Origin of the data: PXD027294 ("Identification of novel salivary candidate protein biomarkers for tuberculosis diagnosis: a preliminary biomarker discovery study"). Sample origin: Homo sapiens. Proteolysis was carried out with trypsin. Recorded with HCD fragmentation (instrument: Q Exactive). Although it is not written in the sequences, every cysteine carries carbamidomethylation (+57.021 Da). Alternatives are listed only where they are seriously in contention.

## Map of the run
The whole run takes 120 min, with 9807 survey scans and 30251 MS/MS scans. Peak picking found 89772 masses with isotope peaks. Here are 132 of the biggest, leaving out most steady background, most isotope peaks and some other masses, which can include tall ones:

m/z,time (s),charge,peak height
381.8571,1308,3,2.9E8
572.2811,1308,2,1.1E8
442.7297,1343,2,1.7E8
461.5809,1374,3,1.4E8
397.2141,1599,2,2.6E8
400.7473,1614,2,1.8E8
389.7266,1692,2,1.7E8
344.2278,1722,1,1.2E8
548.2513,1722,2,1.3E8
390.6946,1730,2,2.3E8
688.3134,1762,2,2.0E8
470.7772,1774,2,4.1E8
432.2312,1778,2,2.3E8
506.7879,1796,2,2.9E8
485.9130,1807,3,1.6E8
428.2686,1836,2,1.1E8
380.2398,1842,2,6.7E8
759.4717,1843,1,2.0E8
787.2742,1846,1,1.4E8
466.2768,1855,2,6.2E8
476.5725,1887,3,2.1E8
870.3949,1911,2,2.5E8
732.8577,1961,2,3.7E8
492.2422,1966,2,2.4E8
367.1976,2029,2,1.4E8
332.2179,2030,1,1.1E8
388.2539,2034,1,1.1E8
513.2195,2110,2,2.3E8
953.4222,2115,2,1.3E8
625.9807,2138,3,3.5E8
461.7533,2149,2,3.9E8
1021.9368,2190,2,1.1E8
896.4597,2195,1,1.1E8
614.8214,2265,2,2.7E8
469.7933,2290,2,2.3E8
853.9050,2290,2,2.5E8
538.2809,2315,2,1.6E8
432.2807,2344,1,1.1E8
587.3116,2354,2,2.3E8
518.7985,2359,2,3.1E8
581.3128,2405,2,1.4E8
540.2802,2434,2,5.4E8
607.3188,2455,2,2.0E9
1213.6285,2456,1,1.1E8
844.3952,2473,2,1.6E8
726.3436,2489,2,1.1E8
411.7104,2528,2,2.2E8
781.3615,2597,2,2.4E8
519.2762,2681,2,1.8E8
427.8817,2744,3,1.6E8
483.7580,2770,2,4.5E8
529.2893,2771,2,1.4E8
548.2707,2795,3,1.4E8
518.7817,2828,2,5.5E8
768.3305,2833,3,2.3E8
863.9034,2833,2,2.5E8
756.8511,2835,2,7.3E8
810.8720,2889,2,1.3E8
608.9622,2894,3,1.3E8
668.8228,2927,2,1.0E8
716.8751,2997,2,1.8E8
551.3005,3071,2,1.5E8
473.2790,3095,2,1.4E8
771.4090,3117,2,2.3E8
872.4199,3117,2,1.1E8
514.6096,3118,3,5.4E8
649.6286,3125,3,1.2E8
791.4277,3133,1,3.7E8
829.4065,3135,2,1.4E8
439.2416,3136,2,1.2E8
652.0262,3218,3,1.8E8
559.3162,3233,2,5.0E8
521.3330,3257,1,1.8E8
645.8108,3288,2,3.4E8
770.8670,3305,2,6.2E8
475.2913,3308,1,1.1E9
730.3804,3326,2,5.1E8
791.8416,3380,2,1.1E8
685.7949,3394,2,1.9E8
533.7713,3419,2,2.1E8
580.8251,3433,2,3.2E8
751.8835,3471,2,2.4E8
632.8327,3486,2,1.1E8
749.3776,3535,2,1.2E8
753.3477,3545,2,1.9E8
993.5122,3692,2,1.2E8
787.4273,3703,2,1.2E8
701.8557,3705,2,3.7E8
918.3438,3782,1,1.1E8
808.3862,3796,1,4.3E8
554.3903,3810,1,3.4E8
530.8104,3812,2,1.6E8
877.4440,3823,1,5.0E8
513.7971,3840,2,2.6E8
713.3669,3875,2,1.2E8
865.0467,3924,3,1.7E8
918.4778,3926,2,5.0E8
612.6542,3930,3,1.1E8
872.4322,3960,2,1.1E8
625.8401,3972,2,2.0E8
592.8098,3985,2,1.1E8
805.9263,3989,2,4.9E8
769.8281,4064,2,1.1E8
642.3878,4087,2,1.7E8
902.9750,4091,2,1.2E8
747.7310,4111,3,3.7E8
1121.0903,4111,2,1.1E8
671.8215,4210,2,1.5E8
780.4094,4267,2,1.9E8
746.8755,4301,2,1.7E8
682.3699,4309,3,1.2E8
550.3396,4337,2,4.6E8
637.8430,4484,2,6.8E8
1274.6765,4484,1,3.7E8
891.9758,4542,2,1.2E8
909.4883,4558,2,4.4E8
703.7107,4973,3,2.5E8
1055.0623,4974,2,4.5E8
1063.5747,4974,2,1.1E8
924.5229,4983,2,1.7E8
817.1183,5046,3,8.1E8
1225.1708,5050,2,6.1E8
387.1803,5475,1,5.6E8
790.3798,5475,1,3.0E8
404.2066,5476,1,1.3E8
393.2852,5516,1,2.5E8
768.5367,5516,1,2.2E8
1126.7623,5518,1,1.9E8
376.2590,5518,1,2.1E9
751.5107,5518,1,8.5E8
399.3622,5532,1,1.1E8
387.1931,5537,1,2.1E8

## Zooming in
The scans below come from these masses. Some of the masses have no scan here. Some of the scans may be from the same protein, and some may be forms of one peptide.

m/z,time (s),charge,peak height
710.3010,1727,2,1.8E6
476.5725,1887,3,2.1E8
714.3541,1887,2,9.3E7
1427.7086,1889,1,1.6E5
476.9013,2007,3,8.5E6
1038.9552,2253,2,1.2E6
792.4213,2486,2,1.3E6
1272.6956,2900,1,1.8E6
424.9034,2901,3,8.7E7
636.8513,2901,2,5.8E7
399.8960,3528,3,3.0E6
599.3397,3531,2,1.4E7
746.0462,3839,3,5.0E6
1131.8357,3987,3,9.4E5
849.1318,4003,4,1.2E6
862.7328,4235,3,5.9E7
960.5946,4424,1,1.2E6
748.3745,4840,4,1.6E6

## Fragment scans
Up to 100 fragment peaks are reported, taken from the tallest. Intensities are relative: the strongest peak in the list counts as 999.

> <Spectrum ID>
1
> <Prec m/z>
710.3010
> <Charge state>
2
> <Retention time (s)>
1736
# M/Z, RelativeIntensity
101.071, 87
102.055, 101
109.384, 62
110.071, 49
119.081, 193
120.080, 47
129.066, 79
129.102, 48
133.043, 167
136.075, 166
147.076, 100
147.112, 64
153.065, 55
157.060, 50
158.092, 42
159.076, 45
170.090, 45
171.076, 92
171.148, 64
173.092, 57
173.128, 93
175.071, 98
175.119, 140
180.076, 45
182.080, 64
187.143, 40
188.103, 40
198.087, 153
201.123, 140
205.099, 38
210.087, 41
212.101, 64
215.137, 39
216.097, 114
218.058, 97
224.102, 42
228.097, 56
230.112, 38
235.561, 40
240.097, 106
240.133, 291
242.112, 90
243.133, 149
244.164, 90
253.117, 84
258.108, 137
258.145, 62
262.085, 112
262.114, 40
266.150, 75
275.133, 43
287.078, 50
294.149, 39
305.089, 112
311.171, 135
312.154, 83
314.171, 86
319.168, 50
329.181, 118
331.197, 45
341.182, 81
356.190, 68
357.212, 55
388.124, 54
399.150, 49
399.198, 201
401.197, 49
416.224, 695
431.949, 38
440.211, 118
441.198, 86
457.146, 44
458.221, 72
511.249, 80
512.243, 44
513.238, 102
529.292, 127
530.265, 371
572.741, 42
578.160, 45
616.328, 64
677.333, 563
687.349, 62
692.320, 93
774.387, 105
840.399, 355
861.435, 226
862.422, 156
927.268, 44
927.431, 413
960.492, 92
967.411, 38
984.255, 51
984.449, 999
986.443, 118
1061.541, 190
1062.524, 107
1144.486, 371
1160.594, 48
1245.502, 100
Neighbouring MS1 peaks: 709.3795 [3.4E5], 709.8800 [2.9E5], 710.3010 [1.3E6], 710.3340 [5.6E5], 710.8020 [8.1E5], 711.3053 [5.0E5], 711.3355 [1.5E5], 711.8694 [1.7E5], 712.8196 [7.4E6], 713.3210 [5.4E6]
Peptide: SSTCGSYFNPGSR
Chance of being right: 99%
Source protein: Alpha-amylase 1A (AMY1A, P0DUB6) (or a close relative)
Annotated peaks: y1 (175.119), y3 (319.168), y4 (416.224), y5 (530.265), y6 (677.333), y7 (840.399), y8 (927.431), y9 (984.449), y10 (1144.486), y10++ (572.741), b2 (175.071), y1-NH3 (158.092), y4-NH3 (399.198), y5-NH3 (513.238), y9-NH3 (967.411), b2-H2O (157.060), b3-H2O (258.108), a2 (147.076), internal NP (212.101), internal CG (218.058), internal PGS-H2O (224.102), internal PGS (242.112), internal TC (262.085), internal CGS-H2O (287.078), internal CGS (305.089), F immonium (120.080), C(cam) immonium (133.043), Y immonium (136.075)

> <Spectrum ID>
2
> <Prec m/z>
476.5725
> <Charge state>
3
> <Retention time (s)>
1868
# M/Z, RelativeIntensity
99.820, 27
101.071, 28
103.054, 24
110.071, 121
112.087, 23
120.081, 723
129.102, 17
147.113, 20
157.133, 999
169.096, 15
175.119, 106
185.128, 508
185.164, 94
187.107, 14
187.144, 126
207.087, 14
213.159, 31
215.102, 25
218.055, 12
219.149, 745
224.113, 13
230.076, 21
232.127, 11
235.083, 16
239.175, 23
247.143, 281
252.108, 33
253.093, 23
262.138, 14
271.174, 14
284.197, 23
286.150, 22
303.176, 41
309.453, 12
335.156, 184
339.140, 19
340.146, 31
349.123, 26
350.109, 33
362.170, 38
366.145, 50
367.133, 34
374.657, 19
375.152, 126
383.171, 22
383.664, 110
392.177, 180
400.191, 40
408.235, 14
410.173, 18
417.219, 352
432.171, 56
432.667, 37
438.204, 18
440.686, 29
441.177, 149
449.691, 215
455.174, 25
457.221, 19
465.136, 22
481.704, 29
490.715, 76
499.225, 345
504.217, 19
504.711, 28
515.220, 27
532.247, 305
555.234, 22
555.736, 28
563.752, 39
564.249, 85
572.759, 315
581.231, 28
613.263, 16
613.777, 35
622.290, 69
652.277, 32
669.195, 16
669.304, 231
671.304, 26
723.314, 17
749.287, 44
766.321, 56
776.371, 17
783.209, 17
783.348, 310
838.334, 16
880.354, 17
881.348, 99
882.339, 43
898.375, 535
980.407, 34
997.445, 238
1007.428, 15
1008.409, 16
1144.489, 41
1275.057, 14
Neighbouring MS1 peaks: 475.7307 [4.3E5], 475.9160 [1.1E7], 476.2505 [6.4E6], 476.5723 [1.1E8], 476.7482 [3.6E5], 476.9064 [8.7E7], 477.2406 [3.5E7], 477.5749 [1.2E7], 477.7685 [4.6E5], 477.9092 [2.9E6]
Peptide: ALVFVDNHDNQR
Chance of being right: 99%
Source protein: Alpha-amylase 1A (AMY1A, P0DUB6) (or a close relative)
Annotated peaks: y1 (175.119), y2 (303.176), y3 (417.219), y4 (532.247), y5 (669.304), y5++ (335.156), y6 (783.348), y6++ (392.177), y7 (898.375), y7++ (449.691), y8 (997.445), y8++ (499.225), y9++ (572.759), y10++ (622.290), b2 (185.128), b3 (284.197), y2-NH3 (286.150), y3-NH3 (400.191), y4-NH3 (515.220), y5-NH3 (652.277), y6-NH3 (766.321), y6-H2O++ (383.171), y6-NH3++ (383.664), y7-NH3 (881.348), y7-H2O++ (440.686), y7-NH3++ (441.177), y8-NH3++ (490.715), y9-H2O++ (563.752), y9-NH3++ (564.249), y10-NH3++ (613.777), a2 (157.133), internal LV-CO (185.164), internal VD-CO (187.107), internal LV (213.159), internal VD (215.102), internal VF-CO (219.149), internal NH-CO (224.113), internal DN (230.076), internal VF (247.143), internal NH (252.108), internal HD (253.093), internal FVD (362.170), internal DNH (367.133), Q immonium (101.071), H immonium (110.071), R-NH3 immonium (112.087), F immonium (120.081)

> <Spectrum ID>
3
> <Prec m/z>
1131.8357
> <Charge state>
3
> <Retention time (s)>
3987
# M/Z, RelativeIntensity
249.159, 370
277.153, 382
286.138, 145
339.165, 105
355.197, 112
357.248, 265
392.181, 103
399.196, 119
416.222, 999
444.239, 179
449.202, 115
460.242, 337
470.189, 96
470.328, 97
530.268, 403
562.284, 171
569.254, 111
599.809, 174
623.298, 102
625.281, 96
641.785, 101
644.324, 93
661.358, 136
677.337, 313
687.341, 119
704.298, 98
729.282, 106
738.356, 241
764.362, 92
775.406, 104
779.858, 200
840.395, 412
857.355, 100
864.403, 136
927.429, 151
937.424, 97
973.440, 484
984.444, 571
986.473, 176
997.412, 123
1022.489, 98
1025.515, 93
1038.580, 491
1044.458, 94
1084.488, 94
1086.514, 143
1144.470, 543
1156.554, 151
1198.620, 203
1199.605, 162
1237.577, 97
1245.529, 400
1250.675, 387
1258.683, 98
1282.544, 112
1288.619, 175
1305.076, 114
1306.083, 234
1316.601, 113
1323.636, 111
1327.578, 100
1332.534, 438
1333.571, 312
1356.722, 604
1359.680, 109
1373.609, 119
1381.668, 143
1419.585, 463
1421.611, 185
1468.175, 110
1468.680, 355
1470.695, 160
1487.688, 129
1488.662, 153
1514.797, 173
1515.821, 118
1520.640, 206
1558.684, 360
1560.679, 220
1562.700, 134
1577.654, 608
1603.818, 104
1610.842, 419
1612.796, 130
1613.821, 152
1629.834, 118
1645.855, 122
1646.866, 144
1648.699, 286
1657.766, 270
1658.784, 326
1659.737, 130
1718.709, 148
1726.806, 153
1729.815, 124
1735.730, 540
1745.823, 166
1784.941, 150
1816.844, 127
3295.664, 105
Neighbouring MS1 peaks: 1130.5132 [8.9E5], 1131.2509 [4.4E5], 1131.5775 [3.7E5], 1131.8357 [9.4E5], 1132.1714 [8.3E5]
Peptide: IYVDAVINHMCGNAVSAGTSSTCGSYFNPGSR as its M+1 isotope
Chance of being right: 70%
Competing matches: IYVDAVINHMCGN[Deamidated]AVSAGTSSTCGSYFNPGSR (confidence 5%); none of these (confidence 25%)
Source protein: Alpha-amylase 1A (AMY1A, P0DUB6) (or a close relative), if the peptide is right
Annotated peaks (top candidate): y4 (416.222), y5 (530.268), y6 (677.337), y6++ (339.165), y7 (840.395), y8 (927.429), y9 (984.444), y10 (1144.470), y11 (1245.529), y12 (1332.534), y13 (1419.585), y14 (1520.640), y15 (1577.654), y16 (1648.699), y17 (1735.730), b2 (277.153), b5 (562.284), b6 (661.358), b10 (1156.554), b11 (1316.601), b12 (1373.609), b13 (1487.688), b14 (1558.684), b14++ (779.858), b15 (1657.766), y4-NH3 (399.196), y17-NH3 (1718.709), b16-H2O (1726.806), b16-NH3++ (864.403), a2 (249.159), a11 (1288.619), internal VDA (286.138), internal YVDA (449.202), b15 isotope (1658.784)

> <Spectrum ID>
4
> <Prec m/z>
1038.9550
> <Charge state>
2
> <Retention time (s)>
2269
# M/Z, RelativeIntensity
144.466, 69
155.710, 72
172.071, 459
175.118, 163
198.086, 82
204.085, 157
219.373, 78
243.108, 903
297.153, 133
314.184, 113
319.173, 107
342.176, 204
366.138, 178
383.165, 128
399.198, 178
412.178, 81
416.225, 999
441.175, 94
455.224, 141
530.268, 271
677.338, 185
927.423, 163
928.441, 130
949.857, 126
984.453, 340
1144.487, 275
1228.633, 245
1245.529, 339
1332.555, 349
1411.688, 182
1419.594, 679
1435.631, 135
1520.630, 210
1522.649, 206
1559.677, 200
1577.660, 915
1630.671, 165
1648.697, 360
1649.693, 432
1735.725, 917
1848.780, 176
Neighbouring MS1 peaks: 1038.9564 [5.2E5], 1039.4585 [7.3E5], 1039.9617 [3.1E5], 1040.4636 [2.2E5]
Compared with scan 1, the neutral mass is about 657.31 Da heavier. The peaks in common include that scan's y1, y3, y4, y5, y6, y8, y9 and y10.
Peptide: GNAVSAGTSSTCGSYFNPGSR
Chance of being right: 99%
Source protein: Alpha-amylase 1A (AMY1A, P0DUB6) (or a close relative)
Annotated peaks: y1 (175.118), y3 (319.173), y4 (416.225), y5 (530.268), y6 (677.338), y8 (927.423), y9 (984.453), y10 (1144.487), y11 (1245.529), y12 (1332.555), y13 (1419.594), y14 (1520.630), y15 (1577.660), y16 (1648.697), y17 (1735.725), b2 (172.071), b3 (243.108), b4 (342.176), y4-NH3 (399.198), y16-H2O (1630.671), b5-NH3 (412.178), a4 (314.184), y16 isotope (1649.693)

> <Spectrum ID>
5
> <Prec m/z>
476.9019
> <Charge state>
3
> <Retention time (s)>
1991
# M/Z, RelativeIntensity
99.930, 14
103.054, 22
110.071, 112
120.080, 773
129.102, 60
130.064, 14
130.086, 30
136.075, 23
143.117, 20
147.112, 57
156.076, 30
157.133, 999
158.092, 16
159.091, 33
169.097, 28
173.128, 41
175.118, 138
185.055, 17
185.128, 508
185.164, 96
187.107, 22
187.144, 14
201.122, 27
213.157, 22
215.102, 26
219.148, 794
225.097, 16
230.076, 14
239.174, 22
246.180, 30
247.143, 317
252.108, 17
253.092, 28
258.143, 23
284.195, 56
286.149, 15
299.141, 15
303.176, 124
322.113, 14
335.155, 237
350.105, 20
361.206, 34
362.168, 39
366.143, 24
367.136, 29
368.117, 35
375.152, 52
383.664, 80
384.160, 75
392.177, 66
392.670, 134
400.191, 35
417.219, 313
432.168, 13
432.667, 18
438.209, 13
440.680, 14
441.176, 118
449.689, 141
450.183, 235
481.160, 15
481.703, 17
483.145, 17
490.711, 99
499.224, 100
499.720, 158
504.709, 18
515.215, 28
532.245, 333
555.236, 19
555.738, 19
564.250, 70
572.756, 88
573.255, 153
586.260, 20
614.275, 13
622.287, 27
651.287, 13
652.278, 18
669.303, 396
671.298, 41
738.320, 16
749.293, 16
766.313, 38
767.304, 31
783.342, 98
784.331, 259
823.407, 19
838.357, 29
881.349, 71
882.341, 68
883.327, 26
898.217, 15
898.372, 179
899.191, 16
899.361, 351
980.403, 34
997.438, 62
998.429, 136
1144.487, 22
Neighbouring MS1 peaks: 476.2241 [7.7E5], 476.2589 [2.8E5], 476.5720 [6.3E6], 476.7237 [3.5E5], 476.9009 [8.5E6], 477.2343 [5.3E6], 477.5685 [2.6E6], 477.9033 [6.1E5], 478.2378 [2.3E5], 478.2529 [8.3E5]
Compared with scan 2, this peptide measures about 0.99 Da heavier. Shared peaks include scan 2's b2, b3, y1, y2, y3, y4, y5 and y5++. Shifted by that mass, divided by the ion's charge: scan 2's y6 to 784.331, y6++ to 392.670, y7 to 899.361, y7++ to 450.183, y8 to 998.429.
Peptide: ALVFVDN[Deamidated]HDNQR
Chance of being right: 90%
Competing matches: ALVFVDNHDNQR as its M+1 isotope (confidence 5%)
Source protein: Alpha-amylase 1A (AMY1A, P0DUB6) (or a close relative)
Annotated peaks (top candidate): y1 (175.118), y2 (303.176), y3 (417.219), y4 (532.245), y5 (669.303), y5++ (335.155), y6 (784.331), y6++ (392.670), y7 (899.361), y7++ (450.183), y8 (998.429), y8++ (499.720), y9++ (573.255), b2 (185.128), b3 (284.195), y1-NH3 (158.092), y2-NH3 (286.149), y3-NH3 (400.191), y4-NH3 (515.215), y5-H2O (651.287), y5-NH3 (652.278), y6-H2O (766.313), y6-NH3 (767.304), y6-H2O++ (383.664), y6-NH3++ (384.160), y7-H2O (881.349), y7-NH3 (882.341), y7-H2O++ (441.176), y8-H2O (980.403), y8-H2O++ (490.711), y9-H2O++ (564.250), y10-NH3++ (614.275), a2 (157.133), internal LV-CO (185.164), internal VD-CO (187.107), internal LV (213.157), internal VD (215.102), internal VF-CO (219.148), internal N[Deamidated]H-CO (225.097), internal DN (230.076), internal VF (247.143), internal N[Deamidated]H (253.092), internal FVD (362.168), internal HDN (367.136), internal DN[Deamidated]H (368.117), internal DN[Deamidated]HD (483.145), H immonium (110.071), F immonium (120.080)

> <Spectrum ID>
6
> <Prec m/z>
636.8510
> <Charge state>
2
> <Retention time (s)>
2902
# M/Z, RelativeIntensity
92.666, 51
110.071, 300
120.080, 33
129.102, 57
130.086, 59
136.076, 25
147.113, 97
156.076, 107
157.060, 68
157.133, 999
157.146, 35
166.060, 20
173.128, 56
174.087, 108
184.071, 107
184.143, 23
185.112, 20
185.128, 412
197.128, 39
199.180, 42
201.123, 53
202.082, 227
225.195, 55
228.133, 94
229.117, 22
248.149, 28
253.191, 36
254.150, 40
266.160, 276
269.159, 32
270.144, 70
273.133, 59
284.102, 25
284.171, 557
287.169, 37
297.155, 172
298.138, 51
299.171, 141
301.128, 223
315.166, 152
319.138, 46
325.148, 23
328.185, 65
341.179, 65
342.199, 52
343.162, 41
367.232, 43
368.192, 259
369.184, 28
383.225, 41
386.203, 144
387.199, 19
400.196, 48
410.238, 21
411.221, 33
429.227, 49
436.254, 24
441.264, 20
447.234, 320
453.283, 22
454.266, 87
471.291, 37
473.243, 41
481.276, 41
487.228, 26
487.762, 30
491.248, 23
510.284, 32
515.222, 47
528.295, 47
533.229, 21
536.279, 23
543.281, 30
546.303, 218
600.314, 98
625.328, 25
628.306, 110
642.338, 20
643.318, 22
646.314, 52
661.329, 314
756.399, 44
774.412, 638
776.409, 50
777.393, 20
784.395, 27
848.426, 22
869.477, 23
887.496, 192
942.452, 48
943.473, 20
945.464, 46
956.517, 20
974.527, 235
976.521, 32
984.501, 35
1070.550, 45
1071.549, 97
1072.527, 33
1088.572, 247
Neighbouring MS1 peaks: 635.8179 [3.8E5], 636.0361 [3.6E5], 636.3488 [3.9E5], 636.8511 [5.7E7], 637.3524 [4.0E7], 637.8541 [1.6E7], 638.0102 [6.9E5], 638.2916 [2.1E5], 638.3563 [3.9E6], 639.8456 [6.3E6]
Peptide: ALNSIIDVYHK
Chance of being right: 99%
Source protein: Protein S100-A8 (S100A8, P05109)
Annotated peaks: y1 (147.113), y2 (284.171), y3 (447.234), y4 (546.303), y5 (661.329), y6 (774.412), y7 (887.496), y8 (974.527), y8++ (487.762), y9 (1088.572), b2 (185.128), b3 (299.171), b4 (386.203), y1-H2O (129.102), y1-NH3 (130.086), y2-H2O (266.160), y3-H2O (429.227), y4-H2O (528.295), y5-H2O (643.318), y6-H2O (756.399), y8-H2O (956.517), y9-NH3 (1071.549), y9-NH3++ (536.279), b4-H2O (368.192), b5-H2O (481.276), a2 (157.133), internal SI-CO (173.128), internal NS-CO (174.087), internal NS-H2O (184.071), internal SI (201.123), internal NS (202.082), internal LN (228.133), internal ID (229.117), internal YH-CO (273.133), internal LNS-H2O (297.155), internal YH (301.128), internal LNS (315.166), internal IDV (328.185), internal IID (342.199), internal VYH (400.196), internal IDVY (491.248), internal DVYH (515.222), H immonium (110.071), Y immonium (136.076)

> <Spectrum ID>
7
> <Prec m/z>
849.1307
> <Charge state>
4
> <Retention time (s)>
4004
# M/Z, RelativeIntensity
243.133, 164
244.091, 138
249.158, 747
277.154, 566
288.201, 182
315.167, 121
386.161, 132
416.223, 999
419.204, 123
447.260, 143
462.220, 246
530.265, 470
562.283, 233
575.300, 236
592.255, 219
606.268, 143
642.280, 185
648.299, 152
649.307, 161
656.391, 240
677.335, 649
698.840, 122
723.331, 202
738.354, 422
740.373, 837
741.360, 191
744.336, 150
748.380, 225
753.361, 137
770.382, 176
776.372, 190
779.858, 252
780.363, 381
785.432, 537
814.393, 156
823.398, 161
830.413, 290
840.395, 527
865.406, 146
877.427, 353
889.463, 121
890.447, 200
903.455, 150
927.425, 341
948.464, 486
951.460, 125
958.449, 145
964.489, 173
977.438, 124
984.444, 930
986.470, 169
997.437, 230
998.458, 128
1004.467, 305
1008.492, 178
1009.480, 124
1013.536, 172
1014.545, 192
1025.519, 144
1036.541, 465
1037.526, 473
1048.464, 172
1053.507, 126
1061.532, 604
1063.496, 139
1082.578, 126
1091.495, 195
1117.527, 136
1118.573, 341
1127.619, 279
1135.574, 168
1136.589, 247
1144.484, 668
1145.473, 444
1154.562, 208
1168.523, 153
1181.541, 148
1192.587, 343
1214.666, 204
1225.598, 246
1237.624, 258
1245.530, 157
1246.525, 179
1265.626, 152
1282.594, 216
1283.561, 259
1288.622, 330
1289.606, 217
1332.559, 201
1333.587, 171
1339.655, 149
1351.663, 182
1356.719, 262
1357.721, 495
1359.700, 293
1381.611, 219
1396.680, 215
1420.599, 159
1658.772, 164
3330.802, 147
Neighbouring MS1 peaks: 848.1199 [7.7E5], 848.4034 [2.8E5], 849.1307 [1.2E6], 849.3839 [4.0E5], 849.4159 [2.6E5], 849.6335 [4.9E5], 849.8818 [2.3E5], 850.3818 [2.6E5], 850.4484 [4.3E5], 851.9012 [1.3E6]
Peptide: IYVDAVINHMCGNAVSAGTSSTCGSYFNPGSR as its M+1 isotope
Chance of being right: 65%
Competing matches: IYVDAVIN[Deamidated]HMCGNAVSAGTSSTCGSYFNPGSR (confidence 15%); none of these (confidence 20%)
Source protein: Alpha-amylase 1A (AMY1A, P0DUB6) (or a close relative), if the peptide is right
Annotated peaks (top candidate): y4 (416.223), y5 (530.265), y6 (677.335), y7 (840.395), y8 (927.425), y9 (984.444), y10 (1144.484), y11 (1245.530), y12 (1332.559), b2 (277.154), b5 (562.283), b13++ (744.336), b14++ (779.858), a2 (249.158), internal VSAG (315.167), b14++ isotope (780.363), y11 isotope (1246.525)

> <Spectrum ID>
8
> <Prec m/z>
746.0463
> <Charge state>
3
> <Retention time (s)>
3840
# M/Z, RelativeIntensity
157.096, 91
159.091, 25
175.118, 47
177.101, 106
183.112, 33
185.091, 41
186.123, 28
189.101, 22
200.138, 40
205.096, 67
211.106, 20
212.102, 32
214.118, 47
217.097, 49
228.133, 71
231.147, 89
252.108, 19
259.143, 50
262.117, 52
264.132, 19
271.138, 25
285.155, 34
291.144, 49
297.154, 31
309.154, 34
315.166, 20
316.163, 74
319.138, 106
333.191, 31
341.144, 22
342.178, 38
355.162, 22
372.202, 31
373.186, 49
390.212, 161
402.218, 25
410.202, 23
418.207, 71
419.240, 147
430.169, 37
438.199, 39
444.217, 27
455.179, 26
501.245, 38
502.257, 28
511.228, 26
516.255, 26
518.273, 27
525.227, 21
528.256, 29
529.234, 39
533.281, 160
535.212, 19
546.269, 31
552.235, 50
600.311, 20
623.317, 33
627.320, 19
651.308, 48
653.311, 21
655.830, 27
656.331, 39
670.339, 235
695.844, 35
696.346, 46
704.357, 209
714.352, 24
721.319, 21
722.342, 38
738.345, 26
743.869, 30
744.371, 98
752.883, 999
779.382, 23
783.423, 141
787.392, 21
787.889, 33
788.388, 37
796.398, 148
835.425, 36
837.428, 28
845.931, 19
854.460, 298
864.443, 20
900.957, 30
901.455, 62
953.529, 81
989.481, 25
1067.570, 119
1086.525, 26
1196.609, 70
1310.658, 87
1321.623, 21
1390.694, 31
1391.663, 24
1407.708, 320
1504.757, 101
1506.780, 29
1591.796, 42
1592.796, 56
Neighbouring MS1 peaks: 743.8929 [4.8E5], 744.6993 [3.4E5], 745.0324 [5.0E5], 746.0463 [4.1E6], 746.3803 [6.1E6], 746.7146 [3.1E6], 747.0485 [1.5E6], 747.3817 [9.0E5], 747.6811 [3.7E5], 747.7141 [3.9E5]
Peptide: GFGGVQVSPPNENVAIHNPFR
Chance of being right: 99%
Source protein: Alpha-amylase 1A (AMY1A, P0DUB6) (or a close relative)
Annotated peaks: y1 (175.118), y3 (419.240), y4 (533.281), y5 (670.339), y6 (783.423), y7 (854.460), y8 (953.529), y9 (1067.570), y10 (1196.609), y11 (1310.658), y11++ (655.830), y12 (1407.708), y12++ (704.357), y13 (1504.757), y13++ (752.883), y14 (1591.796), y14++ (796.398), y15++ (845.931), b2 (205.096), b3 (262.117), b4 (319.138), b5 (418.207), b6 (546.269), y4-NH3 (516.255), y5-NH3 (653.311), y7-NH3 (837.428), y12-NH3++ (695.844), y13-NH3++ (744.371), y14-H2O++ (787.392), y14-NH3++ (787.889), y16-H2O++ (900.957), y16-NH3++ (901.455), b6-H2O (528.256), b6-NH3 (529.234), b7-H2O (627.320), b8-H2O (714.352), a2 (177.101), a4 (291.144), a5 (390.212), a6 (518.273), internal GV (157.096), internal SP (185.091), internal NV-CO (186.123), internal VQ-CO (200.138), internal PN (212.102), internal NV (214.118), internal VQ (228.133), internal HN (252.108), internal GVQ (285.155), internal QVS-H2O (297.154), internal PPN (309.154), internal QVS (315.166), internal PNE (341.144), internal GGVQ (342.178), internal PPNE (438.199), internal PPNEN (552.235), internal PPNENV (651.308), y11++ isotope (656.331), y12-NH3++ isotope (696.346), y14-NH3++ isotope (788.388), y14 isotope (1592.796)

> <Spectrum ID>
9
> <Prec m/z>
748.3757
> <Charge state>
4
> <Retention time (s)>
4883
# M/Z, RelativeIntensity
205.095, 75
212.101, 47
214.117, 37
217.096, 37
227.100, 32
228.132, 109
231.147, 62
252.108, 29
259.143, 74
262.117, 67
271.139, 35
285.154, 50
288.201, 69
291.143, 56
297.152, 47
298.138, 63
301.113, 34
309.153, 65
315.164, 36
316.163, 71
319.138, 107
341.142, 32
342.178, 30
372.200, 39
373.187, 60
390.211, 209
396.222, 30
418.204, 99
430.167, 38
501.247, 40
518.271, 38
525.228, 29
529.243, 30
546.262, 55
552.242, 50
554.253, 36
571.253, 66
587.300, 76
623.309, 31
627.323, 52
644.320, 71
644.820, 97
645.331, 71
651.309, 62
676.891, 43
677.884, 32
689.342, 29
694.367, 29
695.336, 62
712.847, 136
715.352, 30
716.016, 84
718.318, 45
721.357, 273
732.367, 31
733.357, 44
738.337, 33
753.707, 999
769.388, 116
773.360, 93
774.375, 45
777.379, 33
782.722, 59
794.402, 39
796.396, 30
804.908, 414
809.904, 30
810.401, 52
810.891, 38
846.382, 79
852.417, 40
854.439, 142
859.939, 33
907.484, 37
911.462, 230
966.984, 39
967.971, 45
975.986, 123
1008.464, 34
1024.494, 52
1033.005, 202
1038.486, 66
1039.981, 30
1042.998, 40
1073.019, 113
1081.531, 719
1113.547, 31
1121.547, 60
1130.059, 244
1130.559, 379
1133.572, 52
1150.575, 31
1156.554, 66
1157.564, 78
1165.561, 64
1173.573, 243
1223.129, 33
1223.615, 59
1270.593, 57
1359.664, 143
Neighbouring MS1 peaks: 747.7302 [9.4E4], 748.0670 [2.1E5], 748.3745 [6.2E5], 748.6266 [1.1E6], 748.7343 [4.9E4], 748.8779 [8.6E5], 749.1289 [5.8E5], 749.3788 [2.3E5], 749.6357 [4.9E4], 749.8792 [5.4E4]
Relative to scan 8, the neutral mass is about 754.36 Da heavier. The peaks in common include scan 8's b2, b3, b4, b5 and b6. Shifted by that mass, divided by the ion's charge: scan 8's y3 to 1173.573 (y8 here), y11++ to 1033.005 (y16++ here), y12++ to 1081.531 (y17++ here), y13++ to 1130.059 (y18++ here).
Peptide: GFGGVQVSPPNENVAIHNPFRPWWER
Chance of being right: 99%
Source protein: Alpha-amylase 1A (AMY1A, P0DUB6) (or a close relative)
Annotated peaks: y5 (773.360), y8 (1173.573), y8++ (587.300), y9++ (644.320), y10++ (712.847), y11++ (769.388), y12++ (804.908), y13++ (854.439), y14++ (911.462), y15++ (975.986), y16++ (1033.005), y17++ (1081.531), y17+++ (721.357), y18++ (1130.059), y18+++ (753.707), y19+++ (782.722), b2 (205.095), b3 (262.117), b4 (319.138), b5 (418.204), b6 (546.262), b7 (645.331), b8 (732.367), b17++ (852.417), y8-NH3 (1156.554), y9-NH3 (1270.593), y12-NH3++ (796.396), y15-H2O++ (966.984), y16-NH3++ (1024.494), y17-NH3++ (1073.019), y18-NH3++ (1121.547), b6-NH3 (529.243), b7-H2O (627.323), a4 (291.143), a5 (390.211), a6 (518.271), internal PN (212.101), internal NV (214.117), internal VQ (228.132), internal HN (252.108), internal GVQ (285.154), internal QVS-H2O (297.152), internal PPN (309.153), internal QVS (315.164), internal PNE (341.142), internal GGVQ (342.178), internal PPNEN (552.242), internal PNENV (554.253), internal PPNENV (651.309), y9++ isotope (644.820), y18++ isotope (1130.559), y8-NH3 isotope (1157.564)

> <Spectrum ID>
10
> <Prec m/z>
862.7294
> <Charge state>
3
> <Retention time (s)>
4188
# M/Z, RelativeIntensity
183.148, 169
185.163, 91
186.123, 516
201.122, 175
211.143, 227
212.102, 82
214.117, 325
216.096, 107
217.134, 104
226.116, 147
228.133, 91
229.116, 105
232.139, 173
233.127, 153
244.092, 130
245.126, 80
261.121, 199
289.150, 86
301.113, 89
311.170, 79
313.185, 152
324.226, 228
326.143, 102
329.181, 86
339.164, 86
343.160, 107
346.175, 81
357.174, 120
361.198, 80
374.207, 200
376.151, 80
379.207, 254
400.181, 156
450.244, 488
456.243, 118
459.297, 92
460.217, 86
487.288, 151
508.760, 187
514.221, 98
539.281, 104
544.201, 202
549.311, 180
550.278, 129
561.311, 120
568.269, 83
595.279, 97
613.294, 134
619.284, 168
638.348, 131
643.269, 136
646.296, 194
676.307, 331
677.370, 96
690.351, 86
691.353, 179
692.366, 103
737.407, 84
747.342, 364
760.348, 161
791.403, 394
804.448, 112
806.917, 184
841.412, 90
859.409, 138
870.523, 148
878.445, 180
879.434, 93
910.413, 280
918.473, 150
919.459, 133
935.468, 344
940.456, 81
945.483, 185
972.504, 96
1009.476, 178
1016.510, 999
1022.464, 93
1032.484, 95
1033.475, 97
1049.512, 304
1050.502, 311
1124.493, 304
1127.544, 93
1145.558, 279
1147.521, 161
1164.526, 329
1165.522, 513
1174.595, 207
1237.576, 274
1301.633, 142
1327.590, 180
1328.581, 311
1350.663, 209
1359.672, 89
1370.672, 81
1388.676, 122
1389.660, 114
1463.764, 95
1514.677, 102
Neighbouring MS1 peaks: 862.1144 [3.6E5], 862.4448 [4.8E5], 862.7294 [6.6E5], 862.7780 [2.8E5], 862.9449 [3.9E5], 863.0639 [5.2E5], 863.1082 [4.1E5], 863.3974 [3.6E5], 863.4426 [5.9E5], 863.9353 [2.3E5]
Peptide: NVVDGQPFTNWYDN[Deamidated]GSNQVAFGR
Chance of being right: 80%
Competing matches: NVVDGQPFTNWYDNGSNQVAFGR as its M+1 isotope (confidence 5%)
Source protein: Alpha-amylase 1A (AMY1A, P0DUB6) (or a close relative)
Annotated peaks (top candidate): y2 (232.139), y3 (379.207), y4 (450.244), y5 (549.311), y6 (677.370), y7 (791.403), y8 (878.445), y9 (935.468), y10 (1050.502), y11 (1165.522), y12 (1328.581), y13 (1514.677), b2 (214.117), b3 (313.185), b6 (613.294), y3-H2O (361.198), y10-H2O (1032.484), y10-NH3 (1033.475), y11-H2O (1147.521), b6-H2O (595.279), b9-H2O (940.456), a2 (186.123), internal DGQ (301.113), internal PFT (346.175), internal VDGQ (400.181), internal PFTN (460.217), internal PFTNW (646.296)

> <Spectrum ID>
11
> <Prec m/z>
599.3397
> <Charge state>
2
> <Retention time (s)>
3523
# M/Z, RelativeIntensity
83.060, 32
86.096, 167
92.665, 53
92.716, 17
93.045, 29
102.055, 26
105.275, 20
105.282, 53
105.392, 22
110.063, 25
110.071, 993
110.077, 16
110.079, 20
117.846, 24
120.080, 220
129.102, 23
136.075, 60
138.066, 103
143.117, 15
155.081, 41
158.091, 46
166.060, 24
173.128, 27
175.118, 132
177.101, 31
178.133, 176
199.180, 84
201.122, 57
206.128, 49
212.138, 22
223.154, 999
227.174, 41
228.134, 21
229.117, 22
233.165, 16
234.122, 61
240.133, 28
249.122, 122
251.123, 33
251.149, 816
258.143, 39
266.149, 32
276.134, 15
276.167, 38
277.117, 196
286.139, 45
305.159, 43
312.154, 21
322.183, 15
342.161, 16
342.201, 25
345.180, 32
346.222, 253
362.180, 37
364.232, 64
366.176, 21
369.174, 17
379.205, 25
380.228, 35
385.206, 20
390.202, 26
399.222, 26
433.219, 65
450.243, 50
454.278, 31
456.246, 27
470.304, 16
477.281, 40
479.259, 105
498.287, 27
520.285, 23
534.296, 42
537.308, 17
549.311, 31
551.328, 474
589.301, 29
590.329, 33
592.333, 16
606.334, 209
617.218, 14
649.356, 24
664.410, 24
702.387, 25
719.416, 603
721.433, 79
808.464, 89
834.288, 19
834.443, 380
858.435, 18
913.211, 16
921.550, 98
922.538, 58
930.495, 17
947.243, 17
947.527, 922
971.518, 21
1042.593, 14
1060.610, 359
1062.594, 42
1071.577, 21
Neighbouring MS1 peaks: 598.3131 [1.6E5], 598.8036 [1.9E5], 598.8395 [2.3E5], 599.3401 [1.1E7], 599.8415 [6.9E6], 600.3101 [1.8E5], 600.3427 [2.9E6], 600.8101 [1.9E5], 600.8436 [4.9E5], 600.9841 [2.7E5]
Peptide: HLIDIGVAGFR
Chance of being right: 99%
Source protein: Alpha-amylase 1A (AMY1A, P0DUB6) (or a close relative)
Annotated peaks: y1 (175.118), y2 (322.183), y3 (379.205), y4 (450.243), y5 (549.311), y6 (606.334), y7 (719.416), y8 (834.443), y9 (947.527), y10 (1060.610), b2 (251.149), b3 (364.232), b4 (479.259), y1-NH3 (158.091), y2-NH3 (305.159), y3-NH3 (362.180), y4-NH3 (433.219), y6-NH3 (589.301), y7-NH3 (702.387), y9-NH3 (930.495), y10-H2O (1042.593), b3-H2O (346.222), a2 (223.154), parent-H2O++ (590.329), internal LI-CO (199.180), internal ID-CO (201.122), internal LI (227.174), internal GVA (228.134), internal ID (229.117), internal AGF (276.134), internal DIG (286.139), internal LID (342.201), internal DIGV (385.206), internal IDIG (399.222), L/I immonium (86.096), H immonium (110.071), F immonium (120.080)

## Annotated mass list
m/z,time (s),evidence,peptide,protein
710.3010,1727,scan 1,SSTCGSYFNPGSR,AMY1A (or a close relative)
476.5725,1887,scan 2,ALVFVDNHDNQR,AMY1A (or a close relative)
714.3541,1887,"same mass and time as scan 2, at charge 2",ALVFVDNHDNQR,AMY1A (or a close relative)
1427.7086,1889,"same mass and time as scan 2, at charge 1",ALVFVDNHDNQR,AMY1A (or a close relative)
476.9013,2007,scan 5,ALVFVDN[Deamidated]HDNQR,AMY1A (or a close relative)
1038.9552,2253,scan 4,GNAVSAGTSSTCGSYFNPGSR,AMY1A (or a close relative)
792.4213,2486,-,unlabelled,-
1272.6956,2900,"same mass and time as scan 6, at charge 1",ALNSIIDVYHK,S100A8
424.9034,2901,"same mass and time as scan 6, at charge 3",ALNSIIDVYHK,S100A8
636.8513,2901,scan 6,ALNSIIDVYHK,S100A8
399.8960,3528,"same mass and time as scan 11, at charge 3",HLIDIGVAGFR,AMY1A (or a close relative)
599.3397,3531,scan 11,HLIDIGVAGFR,AMY1A (or a close relative)
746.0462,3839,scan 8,GFGGVQVSPPNENVAIHNPFR,AMY1A (or a close relative)
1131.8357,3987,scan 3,IYVDAVINHMCGNAVSAGTSSTCGSYFNPGSR as its M+1 isotope (uncertain),"AMY1A (or a close relative), if the peptide is right"
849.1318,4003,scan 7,IYVDAVINHMCGNAVSAGTSSTCGSYFNPGSR as its M+1 isotope (uncertain),"AMY1A (or a close relative), if the peptide is right"
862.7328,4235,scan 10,NVVDGQPFTNWYDN[Deamidated]GSNQVAFGR (uncertain),AMY1A (or a close relative)
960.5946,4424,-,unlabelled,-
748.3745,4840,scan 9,GFGGVQVSPPNENVAIHNPFRPWWER,AMY1A (or a close relative)

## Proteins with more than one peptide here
- Scans 1, 2, 4, 5, 8, 9, 10 and 11: 7 peptides of Alpha-amylase 1A (AMY1A, P0DUB6). These scans cover residues 51-76, 119-139, 200-210, 307-318 and 414-436 of its 511 residues. Each could also come from a close relative. Scans 3 and 7 may belong here too.